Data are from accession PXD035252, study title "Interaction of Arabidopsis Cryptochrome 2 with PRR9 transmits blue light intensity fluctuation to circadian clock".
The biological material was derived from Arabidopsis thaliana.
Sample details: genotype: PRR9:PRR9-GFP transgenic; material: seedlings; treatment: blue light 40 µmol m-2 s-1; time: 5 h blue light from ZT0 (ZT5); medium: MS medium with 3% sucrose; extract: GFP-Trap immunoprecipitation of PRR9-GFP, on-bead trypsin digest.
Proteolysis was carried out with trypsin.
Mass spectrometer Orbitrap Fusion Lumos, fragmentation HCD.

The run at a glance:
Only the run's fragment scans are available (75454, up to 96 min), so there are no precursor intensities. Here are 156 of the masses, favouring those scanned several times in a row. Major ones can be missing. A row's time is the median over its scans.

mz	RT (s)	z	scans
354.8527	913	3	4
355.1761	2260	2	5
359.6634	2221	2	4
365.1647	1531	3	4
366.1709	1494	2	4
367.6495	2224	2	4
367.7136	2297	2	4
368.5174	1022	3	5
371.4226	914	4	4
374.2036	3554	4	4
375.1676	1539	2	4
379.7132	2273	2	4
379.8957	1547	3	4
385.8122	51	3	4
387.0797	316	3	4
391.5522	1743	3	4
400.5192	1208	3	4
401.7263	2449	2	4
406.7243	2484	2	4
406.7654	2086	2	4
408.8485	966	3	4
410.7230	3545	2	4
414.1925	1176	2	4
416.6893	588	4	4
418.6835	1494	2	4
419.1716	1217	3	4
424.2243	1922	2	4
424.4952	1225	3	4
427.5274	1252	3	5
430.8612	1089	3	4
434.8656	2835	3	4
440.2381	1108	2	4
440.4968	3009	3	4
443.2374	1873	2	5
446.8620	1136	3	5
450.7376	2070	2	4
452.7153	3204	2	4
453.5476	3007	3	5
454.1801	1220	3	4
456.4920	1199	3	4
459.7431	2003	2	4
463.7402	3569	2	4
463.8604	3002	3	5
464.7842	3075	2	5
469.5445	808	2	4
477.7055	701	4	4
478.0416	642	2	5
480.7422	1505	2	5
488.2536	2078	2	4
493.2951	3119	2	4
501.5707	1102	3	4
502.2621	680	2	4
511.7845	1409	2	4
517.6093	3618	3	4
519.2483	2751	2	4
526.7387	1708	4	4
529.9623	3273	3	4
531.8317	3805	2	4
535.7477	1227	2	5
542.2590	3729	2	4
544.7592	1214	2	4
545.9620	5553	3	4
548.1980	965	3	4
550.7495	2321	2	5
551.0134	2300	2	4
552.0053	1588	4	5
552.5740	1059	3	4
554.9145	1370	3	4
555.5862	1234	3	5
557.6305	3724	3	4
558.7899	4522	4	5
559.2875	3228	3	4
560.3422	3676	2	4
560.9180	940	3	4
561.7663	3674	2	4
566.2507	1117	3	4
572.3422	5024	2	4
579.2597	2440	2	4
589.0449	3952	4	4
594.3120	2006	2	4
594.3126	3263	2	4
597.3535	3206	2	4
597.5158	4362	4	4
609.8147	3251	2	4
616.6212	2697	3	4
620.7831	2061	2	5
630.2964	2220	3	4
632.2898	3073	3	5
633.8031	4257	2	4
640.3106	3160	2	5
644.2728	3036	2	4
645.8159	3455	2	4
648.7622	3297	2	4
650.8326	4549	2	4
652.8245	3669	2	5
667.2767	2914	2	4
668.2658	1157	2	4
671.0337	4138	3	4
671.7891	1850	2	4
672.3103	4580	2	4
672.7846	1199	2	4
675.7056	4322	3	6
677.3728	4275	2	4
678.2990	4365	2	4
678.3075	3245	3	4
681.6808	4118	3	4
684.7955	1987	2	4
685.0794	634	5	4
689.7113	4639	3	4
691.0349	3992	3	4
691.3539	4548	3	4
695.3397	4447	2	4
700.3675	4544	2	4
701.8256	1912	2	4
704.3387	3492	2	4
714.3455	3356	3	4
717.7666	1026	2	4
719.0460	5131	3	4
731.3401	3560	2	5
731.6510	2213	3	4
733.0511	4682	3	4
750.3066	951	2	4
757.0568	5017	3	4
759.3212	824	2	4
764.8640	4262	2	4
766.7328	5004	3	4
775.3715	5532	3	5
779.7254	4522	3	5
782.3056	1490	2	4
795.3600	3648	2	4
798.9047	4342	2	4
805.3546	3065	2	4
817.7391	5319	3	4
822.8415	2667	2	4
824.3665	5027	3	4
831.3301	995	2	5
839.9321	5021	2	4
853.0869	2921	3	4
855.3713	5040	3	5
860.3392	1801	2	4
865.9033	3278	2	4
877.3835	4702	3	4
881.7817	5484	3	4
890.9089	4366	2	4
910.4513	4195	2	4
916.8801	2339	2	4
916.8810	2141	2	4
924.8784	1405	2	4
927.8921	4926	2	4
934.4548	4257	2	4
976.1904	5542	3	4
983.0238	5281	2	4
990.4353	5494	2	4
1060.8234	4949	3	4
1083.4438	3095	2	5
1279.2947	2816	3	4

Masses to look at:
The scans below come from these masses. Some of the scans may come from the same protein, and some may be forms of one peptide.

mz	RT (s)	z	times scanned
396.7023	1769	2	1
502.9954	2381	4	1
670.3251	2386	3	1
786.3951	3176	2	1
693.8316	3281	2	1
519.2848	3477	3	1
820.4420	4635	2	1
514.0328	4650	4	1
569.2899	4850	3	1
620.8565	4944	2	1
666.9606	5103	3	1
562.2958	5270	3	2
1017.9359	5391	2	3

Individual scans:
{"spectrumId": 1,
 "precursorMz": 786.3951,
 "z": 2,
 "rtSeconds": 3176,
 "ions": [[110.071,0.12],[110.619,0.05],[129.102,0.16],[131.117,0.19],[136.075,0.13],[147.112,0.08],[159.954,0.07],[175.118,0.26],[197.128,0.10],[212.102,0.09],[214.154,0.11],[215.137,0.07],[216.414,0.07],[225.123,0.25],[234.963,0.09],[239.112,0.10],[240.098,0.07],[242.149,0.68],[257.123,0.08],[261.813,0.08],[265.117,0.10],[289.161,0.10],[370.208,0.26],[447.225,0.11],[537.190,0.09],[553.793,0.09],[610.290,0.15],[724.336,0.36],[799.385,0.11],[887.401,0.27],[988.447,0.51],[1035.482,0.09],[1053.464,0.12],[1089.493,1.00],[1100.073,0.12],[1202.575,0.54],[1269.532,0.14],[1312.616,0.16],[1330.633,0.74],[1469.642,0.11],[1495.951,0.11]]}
Sequence: IQQLTTYNYGTNR - secure, 99%
Source protein: 30-kDa cleavage and polyadenylation specificity factor 30 (CPSF30, A9LNK9)
Fragment matches: 1089.493 = y9; 1330.633 = y11; 242.149 = b2; 1202.575 = y10; 988.447 = y8; 724.336 = y6; 887.401 = y7; 370.208 = b3; 175.118 = y1; 225.123 = b2-NH3; 1312.616 = y11-H2O; 610.290 = y5; 136.075 = imm(Y); 214.154 = a2; 265.117 = int TY; 197.128 = int LT-H2O; 289.161 = y2; 257.123 = int QQ; 215.137 = int LT

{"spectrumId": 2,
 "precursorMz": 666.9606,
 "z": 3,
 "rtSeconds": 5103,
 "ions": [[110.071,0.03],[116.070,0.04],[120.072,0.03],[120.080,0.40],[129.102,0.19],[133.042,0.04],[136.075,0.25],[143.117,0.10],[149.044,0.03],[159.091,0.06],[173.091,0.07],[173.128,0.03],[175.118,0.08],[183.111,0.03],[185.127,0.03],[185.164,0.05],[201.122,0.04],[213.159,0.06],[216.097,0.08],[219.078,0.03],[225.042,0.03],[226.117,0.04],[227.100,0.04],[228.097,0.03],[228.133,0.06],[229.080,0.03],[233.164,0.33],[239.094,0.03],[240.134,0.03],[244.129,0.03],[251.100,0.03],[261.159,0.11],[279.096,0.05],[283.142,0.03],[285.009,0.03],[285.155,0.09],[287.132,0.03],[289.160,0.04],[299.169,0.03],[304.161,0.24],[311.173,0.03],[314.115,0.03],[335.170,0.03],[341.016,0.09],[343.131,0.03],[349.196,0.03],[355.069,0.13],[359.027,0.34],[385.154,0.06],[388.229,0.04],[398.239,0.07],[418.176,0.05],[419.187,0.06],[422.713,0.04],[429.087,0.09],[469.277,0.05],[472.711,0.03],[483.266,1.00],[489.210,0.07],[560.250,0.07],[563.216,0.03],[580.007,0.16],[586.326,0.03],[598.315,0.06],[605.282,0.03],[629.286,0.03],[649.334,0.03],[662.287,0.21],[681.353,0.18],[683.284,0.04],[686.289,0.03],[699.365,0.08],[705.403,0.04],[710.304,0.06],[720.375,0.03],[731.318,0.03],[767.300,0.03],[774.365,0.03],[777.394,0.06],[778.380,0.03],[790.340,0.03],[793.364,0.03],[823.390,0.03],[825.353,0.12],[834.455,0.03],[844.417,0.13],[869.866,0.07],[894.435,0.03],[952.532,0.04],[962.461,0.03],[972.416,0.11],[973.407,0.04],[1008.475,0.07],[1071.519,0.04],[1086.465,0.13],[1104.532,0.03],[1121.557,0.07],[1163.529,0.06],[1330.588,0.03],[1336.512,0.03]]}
Sequence: FIYDMDKNFYGWDER - secure, 99%
Source protein: Acetyl-coenzyme A carboxylase carboxyl transferase subunit beta, chloroplastic (accD, P56765)
Fragment matches: 120.080 = imm(F); 233.164 = a2; 136.075 = imm(Y); 304.161 = y2; 662.287 = y5; 1086.465 = y8; 825.353 = y6; 261.159 = b2; 972.416 = y7; 175.118 = y1; 489.210 = int MDKN; 869.866 = y13²⁺; 159.091 = imm(W); 419.187 = y3; 767.300 = b6-H2O; 287.132 = y2-NH3

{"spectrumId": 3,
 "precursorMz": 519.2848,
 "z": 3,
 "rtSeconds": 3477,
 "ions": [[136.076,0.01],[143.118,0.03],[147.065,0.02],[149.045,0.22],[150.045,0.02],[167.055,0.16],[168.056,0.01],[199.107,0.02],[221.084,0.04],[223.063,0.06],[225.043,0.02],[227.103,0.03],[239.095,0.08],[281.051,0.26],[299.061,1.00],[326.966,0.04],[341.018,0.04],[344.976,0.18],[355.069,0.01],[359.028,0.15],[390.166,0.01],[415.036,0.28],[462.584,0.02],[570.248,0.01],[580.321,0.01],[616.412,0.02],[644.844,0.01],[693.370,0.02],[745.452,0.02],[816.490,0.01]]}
Sequence: AVPEGSQAAESLLRK - probable, 90%
Source protein: Acetyl-coenzyme A carboxylase carboxyl transferase subunit beta, chloroplastic (accD, P56765)
Fragment matches: 143.118 = a2; 693.370 = y13²⁺; 745.452 = y6; 616.412 = y5; 462.584 = y13³⁺; 580.321 = y11²⁺; 644.844 = y12²⁺; 816.490 = y7

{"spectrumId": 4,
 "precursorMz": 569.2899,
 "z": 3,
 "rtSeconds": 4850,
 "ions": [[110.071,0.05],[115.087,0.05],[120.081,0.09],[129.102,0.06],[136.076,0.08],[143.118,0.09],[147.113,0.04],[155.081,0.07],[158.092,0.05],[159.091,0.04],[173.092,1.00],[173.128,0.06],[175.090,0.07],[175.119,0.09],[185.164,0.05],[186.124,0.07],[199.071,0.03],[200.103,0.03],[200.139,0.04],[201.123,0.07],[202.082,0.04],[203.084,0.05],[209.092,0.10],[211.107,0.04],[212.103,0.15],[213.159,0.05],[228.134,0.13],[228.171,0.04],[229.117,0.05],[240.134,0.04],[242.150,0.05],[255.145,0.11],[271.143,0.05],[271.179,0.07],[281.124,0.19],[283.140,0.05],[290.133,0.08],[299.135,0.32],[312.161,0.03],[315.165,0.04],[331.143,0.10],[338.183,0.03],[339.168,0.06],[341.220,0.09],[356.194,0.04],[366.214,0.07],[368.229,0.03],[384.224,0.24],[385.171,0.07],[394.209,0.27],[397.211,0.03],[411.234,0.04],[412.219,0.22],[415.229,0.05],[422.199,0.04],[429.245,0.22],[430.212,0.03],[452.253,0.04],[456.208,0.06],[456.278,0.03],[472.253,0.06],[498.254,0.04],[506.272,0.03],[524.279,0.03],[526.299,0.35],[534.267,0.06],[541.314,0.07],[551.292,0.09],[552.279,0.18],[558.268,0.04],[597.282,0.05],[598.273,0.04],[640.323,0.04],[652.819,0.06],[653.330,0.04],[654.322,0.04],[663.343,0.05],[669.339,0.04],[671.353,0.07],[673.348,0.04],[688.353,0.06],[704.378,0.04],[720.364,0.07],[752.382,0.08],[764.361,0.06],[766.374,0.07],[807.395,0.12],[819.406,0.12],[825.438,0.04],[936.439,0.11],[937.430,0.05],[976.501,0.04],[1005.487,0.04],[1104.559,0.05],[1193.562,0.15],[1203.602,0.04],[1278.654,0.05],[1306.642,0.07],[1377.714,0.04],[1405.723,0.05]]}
Sequence: no peptide assigned

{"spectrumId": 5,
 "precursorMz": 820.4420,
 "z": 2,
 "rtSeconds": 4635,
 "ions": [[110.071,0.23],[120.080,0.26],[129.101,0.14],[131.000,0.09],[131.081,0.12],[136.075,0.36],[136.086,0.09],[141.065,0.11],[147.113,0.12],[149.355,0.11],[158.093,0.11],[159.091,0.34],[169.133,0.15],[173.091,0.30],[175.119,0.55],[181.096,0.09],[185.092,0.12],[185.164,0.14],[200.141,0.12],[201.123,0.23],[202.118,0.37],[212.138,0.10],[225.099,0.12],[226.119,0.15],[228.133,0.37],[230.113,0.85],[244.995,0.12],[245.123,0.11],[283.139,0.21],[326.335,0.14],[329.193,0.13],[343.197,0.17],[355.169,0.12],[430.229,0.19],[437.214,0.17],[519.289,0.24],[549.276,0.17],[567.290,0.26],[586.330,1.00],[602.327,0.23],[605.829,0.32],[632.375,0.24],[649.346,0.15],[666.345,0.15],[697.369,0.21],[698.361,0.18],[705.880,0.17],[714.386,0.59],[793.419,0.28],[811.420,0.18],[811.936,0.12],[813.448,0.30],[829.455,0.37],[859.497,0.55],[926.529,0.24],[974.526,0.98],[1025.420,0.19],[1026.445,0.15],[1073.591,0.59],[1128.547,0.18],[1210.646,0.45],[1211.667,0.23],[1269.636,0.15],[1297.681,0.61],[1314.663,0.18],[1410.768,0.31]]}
Sequence: (cam)-TALSHVDNLISGVTR - favoured, 65%
Source protein: Large ribosomal subunit protein uL6z/uL6y (RPL9B, P49209), if the peptide is right
Fragment matches: 974.526 = y9; 230.113 = b2; 1297.681 = y12; 1073.591 = y10; 175.119 = y1; 859.497 = y8; 1210.646 = y11; 228.133 = int NL; 202.118 = a2; 605.829 = y11²⁺; 1410.768 = y13; 567.290 = b5; 632.375 = y6; 519.289 = y5; 110.071 = imm(H); 201.123 = int LS; 697.369 = y13-NH3²⁺; 430.229 = b4; 705.880 = y13²⁺; 343.197 = b3; 549.276 = b5-H2O; 649.346 = y12²⁺; 131.081 = a1; 200.141 = int NL-CO; 225.099 = int SH; 158.093 = y1-NH3

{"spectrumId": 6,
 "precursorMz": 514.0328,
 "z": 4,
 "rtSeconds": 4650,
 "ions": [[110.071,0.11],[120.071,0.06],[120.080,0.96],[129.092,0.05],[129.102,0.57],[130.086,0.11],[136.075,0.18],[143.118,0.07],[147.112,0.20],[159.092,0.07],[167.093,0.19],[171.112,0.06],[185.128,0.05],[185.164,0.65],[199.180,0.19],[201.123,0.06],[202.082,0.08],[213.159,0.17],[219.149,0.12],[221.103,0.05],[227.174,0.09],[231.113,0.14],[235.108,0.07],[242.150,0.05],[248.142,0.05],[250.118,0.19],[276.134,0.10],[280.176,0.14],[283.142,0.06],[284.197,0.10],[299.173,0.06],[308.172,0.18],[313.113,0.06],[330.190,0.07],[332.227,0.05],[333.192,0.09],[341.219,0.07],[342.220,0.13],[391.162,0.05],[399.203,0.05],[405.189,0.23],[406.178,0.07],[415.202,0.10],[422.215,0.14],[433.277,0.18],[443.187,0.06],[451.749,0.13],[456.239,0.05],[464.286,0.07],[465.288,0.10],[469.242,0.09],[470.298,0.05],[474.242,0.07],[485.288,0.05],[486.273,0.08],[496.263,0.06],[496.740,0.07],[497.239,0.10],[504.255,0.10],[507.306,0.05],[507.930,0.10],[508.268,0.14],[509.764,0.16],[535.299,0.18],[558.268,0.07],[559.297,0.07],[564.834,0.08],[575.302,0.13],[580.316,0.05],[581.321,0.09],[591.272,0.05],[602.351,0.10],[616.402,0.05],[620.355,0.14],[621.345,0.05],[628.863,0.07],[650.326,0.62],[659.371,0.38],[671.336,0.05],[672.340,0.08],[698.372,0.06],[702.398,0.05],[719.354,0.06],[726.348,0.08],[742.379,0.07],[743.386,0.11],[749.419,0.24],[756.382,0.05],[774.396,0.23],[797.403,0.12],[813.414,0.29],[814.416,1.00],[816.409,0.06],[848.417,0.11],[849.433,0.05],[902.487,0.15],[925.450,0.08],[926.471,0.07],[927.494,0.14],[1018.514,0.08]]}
Sequence: H(cam)LNLDFQLIKDPETGKK - uncertain, 40% / (cam)-HLNLDFQLIKDPETGKK - outside chance, 30%
Source protein: Large ribosomal subunit protein uL6z/uL6y (RPL9B, P49209), if the peptide is right
Fragment matches (best match): 120.080 = imm(F); 650.326 = b5; 129.102 = y1-H2O; 659.371 = y6; 774.396 = y7; 405.189 = b3-NH3; 147.112 = y1; 167.093 = a1; 308.172 = b2; 433.277 = y4; 535.299 = b4; 902.487 = y8; 620.355 = y16³⁺; 422.215 = b3; 280.176 = a2; 451.749 = y8²⁺; 797.403 = b6; 130.086 = y1-NH3; 110.071 = imm(H); 564.834 = y10²⁺; 925.450 = b7; 341.219 = int LNL; 330.190 = y6²⁺; 628.863 = y11²⁺; 391.162 = int DFQ; 756.382 = y7-H2O; 332.227 = y3; 507.306 = a4; 470.298 = int LIKD; 702.398 = y12²⁺; 399.203 = b6²⁺

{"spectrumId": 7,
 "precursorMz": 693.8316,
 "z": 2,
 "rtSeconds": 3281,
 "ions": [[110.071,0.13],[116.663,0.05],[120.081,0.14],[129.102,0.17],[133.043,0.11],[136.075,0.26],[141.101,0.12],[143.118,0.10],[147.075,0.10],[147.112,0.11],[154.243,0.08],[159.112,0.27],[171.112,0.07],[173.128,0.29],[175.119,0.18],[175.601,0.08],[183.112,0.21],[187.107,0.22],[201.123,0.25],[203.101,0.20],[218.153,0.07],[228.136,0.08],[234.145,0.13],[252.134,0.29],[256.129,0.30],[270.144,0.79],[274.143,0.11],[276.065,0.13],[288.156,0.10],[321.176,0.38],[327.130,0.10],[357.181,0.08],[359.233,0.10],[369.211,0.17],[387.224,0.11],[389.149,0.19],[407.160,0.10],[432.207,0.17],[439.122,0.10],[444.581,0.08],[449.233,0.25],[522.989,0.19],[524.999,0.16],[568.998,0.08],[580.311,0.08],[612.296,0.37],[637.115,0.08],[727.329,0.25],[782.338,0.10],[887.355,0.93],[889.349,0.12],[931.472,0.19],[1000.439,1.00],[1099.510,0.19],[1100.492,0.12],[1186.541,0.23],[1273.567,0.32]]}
Sequence: ISSVLC(cam)DYQSSK - secure, 99%
Source protein: Acetyl-coenzyme A carboxylase carboxyl transferase subunit beta, chloroplastic (accD, P56765)
Fragment matches: 1000.439 = y8; 887.355 = y7; 270.144 = b3-H2O; 321.176 = y3; 612.296 = y5; 1273.567 = y11; 173.128 = a2; 159.112 = int SV-CO; 136.075 = imm(Y); 727.329 = y6; 201.123 = b2; 449.233 = y4; 1186.541 = y10; 187.107 = int SV; 183.112 = b2-H2O; 389.149 = int LC(cam)D; 1099.510 = y9; 129.102 = y1-H2O; 369.211 = b4-H2O; 432.207 = y4-NH3; 234.145 = y2; 276.065 = int C(cam)D; 387.224 = b4; 133.043 = imm(C(cam)); 147.112 = y1; 288.156 = b3

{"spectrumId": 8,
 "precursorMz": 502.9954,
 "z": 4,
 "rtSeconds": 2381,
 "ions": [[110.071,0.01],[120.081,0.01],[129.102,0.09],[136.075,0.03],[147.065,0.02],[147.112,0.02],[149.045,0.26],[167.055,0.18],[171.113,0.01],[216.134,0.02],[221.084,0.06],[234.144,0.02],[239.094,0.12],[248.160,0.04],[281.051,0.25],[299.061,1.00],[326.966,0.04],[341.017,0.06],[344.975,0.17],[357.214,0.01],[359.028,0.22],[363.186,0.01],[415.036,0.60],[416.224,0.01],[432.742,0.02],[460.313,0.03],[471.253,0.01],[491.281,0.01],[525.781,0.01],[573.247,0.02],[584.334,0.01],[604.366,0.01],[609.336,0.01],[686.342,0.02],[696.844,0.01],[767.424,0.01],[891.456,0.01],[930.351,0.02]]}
Sequence: SKGDNDLHYDPYIKDTK - probable, 90%
Source protein: Acetyl-coenzyme A carboxylase carboxyl transferase subunit beta, chloroplastic (accD, P56765)
Fragment matches: 129.102 = y1-H2O; 248.160 = y2; 136.075 = imm(Y); 573.247 = b10²⁺; 432.742 = y7²⁺; 216.134 = b2; 147.112 = y1; 110.071 = imm(H); 491.281 = y4; 604.366 = y5; 767.424 = y6; 363.186 = y3

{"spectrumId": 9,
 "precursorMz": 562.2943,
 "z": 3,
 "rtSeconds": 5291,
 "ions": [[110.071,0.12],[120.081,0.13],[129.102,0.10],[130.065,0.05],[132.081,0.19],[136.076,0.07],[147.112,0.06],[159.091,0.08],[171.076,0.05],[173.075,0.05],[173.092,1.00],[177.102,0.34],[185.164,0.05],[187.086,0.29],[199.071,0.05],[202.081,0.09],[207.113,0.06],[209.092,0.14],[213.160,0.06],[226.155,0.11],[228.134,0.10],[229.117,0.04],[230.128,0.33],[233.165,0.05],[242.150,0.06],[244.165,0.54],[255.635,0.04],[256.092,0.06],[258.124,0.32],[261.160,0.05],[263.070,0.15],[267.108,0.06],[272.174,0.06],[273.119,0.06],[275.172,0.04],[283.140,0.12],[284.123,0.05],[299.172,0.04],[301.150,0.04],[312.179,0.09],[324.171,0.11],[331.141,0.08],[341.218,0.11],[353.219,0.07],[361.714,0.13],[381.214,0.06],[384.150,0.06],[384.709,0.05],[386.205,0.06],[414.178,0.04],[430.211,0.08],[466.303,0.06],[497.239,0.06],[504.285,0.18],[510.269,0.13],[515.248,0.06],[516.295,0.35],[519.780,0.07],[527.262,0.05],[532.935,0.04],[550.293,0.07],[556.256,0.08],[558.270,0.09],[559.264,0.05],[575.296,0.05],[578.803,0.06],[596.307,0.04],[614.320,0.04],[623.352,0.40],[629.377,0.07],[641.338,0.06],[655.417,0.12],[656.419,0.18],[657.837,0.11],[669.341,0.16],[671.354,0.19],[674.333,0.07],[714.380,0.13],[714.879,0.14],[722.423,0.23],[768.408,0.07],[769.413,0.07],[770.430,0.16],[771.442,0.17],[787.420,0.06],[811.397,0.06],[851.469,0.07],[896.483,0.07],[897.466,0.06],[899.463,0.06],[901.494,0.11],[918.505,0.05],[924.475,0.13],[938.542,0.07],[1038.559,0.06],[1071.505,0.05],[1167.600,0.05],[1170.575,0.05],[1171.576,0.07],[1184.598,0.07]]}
Sequence: AWLFEHFLHPYPK - secure, 99%
Source protein: hypothetical protein (AT9943_LOCUS17512, A0A7G2F611) (or a close relative)
Fragment matches: 244.165 = y2; 230.128 = a2; 258.124 = b2; 504.285 = y4; 714.879 = y11²⁺+i; 714.380 = y11²⁺; 120.081 = imm(F); 110.071 = imm(H); 226.155 = y2-H2O; 657.837 = y10²⁺; 901.494 = y7; 129.102 = y1-H2O; 159.091 = imm(W); 519.780 = y8²⁺; 136.076 = imm(Y); 1038.559 = y8; 641.338 = y5; 147.112 = y1; 1167.600 = y9; 575.296 = y9-H2O²⁺; 527.262 = int LFEH; 414.178 = int FEH

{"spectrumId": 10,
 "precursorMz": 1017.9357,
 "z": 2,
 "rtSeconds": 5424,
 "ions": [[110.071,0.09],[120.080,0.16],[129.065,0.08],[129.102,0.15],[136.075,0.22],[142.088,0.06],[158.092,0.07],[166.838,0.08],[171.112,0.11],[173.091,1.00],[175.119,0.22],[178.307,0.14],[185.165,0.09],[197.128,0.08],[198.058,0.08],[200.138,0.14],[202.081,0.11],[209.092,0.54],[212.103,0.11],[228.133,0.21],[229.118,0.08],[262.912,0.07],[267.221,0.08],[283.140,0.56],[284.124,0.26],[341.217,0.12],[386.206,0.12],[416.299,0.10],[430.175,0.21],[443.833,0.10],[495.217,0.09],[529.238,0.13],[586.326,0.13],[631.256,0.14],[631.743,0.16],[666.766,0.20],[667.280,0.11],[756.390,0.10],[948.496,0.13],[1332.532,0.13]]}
Sequence: unidentified

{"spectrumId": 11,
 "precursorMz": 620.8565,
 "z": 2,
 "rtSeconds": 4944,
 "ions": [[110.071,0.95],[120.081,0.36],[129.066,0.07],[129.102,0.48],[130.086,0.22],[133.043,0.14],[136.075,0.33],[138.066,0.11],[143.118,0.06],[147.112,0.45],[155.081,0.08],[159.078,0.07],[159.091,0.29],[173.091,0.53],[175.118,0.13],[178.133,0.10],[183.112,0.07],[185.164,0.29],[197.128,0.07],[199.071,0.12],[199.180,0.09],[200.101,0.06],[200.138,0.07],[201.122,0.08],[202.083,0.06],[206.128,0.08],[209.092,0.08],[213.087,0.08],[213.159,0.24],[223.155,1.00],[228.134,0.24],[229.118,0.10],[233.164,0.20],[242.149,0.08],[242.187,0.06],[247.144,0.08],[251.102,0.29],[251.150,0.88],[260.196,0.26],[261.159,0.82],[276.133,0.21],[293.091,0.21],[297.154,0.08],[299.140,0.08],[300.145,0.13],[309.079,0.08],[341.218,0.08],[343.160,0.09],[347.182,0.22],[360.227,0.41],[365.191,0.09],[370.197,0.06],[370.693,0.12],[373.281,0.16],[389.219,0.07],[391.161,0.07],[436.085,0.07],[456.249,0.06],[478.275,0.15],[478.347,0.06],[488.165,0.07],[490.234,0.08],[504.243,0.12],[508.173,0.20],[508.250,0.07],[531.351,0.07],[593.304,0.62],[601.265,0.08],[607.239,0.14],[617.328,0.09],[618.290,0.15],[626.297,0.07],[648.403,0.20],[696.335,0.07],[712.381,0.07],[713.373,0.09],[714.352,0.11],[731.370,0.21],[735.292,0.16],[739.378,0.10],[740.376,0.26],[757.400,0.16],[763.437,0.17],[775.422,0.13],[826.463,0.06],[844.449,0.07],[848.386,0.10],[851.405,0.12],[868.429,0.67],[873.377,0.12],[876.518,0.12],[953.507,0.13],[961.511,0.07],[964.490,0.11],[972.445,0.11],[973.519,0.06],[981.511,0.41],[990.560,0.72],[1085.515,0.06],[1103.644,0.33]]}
Sequence: HLNLDFQLIK - secure, 99%
Source protein: Large ribosomal subunit protein uL6z/uL6y (RPL9B, P49209) (or a close relative)
Fragment matches: 223.155 = a2; 110.071 = imm(H); 251.150 = b2; 990.560 = y8; 868.429 = b7; 593.304 = b5; 129.102 = y1-H2O; 147.112 = y1; 981.511 = b8; 120.081 = imm(F); 1103.644 = y9; 260.196 = y2; 740.376 = b6; 228.134 = int LN; 130.086 = y1-NH3; 347.182 = b3-H2O; 276.133 = int FQ; 648.403 = y5; 763.437 = y6; 373.281 = y3; 478.275 = b4; 851.405 = b7-NH3; 370.693 = b6²⁺; 876.518 = y7; 504.243 = int LDFQ; 964.490 = b8-NH3; 229.118 = int LD; 365.191 = b3; 343.160 = int NLD; 297.154 = b5²⁺; 201.122 = int LD-CO; 341.218 = int LNL; 242.149 = int QL; 200.138 = int LN-CO; 389.219 = int FQL; 391.161 = int DFQ; 712.381 = a6; 242.187 = y2-H2O

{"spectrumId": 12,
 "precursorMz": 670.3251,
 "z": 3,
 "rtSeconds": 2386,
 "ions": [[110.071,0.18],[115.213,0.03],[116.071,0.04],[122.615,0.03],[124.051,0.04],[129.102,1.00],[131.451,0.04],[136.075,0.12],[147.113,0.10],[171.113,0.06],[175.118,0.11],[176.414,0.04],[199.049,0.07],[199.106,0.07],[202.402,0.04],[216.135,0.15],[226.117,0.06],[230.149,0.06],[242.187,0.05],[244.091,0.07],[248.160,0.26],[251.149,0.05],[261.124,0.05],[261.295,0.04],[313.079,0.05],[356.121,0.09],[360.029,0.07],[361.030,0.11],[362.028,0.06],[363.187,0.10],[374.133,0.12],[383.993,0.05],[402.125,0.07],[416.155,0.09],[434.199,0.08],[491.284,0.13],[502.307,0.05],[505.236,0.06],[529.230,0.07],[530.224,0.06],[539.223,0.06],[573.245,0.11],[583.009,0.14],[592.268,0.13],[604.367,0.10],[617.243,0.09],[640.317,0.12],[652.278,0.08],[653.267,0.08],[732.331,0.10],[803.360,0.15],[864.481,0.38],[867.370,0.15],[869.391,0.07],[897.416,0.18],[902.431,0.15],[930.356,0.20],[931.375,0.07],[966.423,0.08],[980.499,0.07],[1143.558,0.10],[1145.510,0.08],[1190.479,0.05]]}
Same neutral mass as scan 8, in a different charge state and at about the same time. Recurring here: that scan's b2, b10²⁺, y1, y2, y3, y4 and y5.
Sequence: SKGDNDLHYDPYIKDTK - secure, 99%
Source protein: Acetyl-coenzyme A carboxylase carboxyl transferase subunit beta, chloroplastic (accD, P56765)
Fragment matches: 129.102 = y1-H2O; 864.481 = y7; 248.160 = y2; 897.416 = y15²⁺; 110.071 = imm(H); 216.135 = b2; 491.284 = y4; 640.317 = y10²⁺; 136.075 = imm(Y); 573.245 = b10²⁺; 604.367 = y5; 147.113 = y1; 363.187 = y3; 617.243 = b6; 416.155 = int HYD; 434.199 = b8²⁺; 199.106 = b2-NH3; 402.125 = int GDND; 230.149 = y2-H2O; 116.071 = y2-NH3²⁺

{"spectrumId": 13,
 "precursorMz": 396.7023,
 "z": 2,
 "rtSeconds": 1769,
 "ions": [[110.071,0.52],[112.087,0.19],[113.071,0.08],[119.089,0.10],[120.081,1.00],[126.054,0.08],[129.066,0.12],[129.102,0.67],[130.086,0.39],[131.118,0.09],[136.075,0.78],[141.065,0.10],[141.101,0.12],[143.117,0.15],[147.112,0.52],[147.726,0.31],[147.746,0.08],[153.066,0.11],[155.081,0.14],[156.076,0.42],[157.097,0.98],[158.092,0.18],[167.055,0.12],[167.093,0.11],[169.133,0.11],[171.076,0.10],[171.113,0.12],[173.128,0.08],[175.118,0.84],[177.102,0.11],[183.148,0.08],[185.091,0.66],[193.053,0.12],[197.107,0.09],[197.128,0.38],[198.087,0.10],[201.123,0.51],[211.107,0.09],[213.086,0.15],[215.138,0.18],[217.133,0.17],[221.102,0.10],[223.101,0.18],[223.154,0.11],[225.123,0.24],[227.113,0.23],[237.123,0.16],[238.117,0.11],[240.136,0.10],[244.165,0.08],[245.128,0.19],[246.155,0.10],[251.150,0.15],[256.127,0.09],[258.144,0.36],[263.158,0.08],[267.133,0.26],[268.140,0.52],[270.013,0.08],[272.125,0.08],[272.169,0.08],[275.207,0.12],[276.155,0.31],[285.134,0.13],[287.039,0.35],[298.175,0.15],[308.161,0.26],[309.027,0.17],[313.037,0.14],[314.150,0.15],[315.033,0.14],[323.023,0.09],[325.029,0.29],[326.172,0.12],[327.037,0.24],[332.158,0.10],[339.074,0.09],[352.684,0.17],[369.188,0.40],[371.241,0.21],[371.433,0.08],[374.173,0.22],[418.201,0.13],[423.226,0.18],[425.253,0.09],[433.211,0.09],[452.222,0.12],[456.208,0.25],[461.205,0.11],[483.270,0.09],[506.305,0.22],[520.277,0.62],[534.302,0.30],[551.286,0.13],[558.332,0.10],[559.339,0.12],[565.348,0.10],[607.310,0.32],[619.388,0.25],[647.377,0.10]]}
Sequence: SPSPFEK picked at isotope +1 - secure, 99%
Source protein: Protein FAR1-RELATED SEQUENCE 4 (FRS4, Q6NQJ7) (or a close relative)
Fragment matches: 120.081 = imm(F); 157.097 = a2; 129.102 = y1-H2O; 185.091 = b2; 520.277 = y4; 147.112 = y1; 130.086 = y1-NH3; 258.144 = y2-H2O; 607.310 = y5; 276.155 = y2; 374.173 = int PFE; 423.226 = y3; 352.684 = y6²⁺; 314.150 = int SPF-H2O; 461.205 = int SPFE; 332.158 = int SPF; 272.125 = b3

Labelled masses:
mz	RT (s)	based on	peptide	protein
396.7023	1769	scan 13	SPSPFEK picked at isotope +1	FRS4 (or a close relative)
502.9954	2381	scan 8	SKGDNDLHYDPYIKDTK	accD
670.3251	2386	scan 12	SKGDNDLHYDPYIKDTK	accD
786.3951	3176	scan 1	IQQLTTYNYGTNR	CPSF30
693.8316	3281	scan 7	ISSVLC(cam)DYQSSK	accD
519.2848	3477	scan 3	AVPEGSQAAESLLRK	accD
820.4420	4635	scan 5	(cam)-TALSHVDNLISGVTR (uncertain)	RPL9B, if the peptide is right
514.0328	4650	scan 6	H(cam)LNLDFQLIKDPETGKK (only a guess)	RPL9B, if the peptide is right
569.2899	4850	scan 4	unknown	-
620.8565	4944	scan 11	HLNLDFQLIK	RPL9B (or a close relative)
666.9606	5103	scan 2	FIYDMDKNFYGWDER	accD
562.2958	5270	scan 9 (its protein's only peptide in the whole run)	AWLFEHFLHPYPK	hypothetical protein (A0A7G2F611) (or a close relative) (rests on one peptide)
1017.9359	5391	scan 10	unknown	-

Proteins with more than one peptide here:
- Scans 2, 3, 7, 8 and 12: 4 peptides of Acetyl-coenzyme A carboxylase carboxyl transferase subunit beta, chloroplastic (accD, P56765). These scans cover residues 41-55, 131-147, 382-393 and 443-457 of its 488 residues.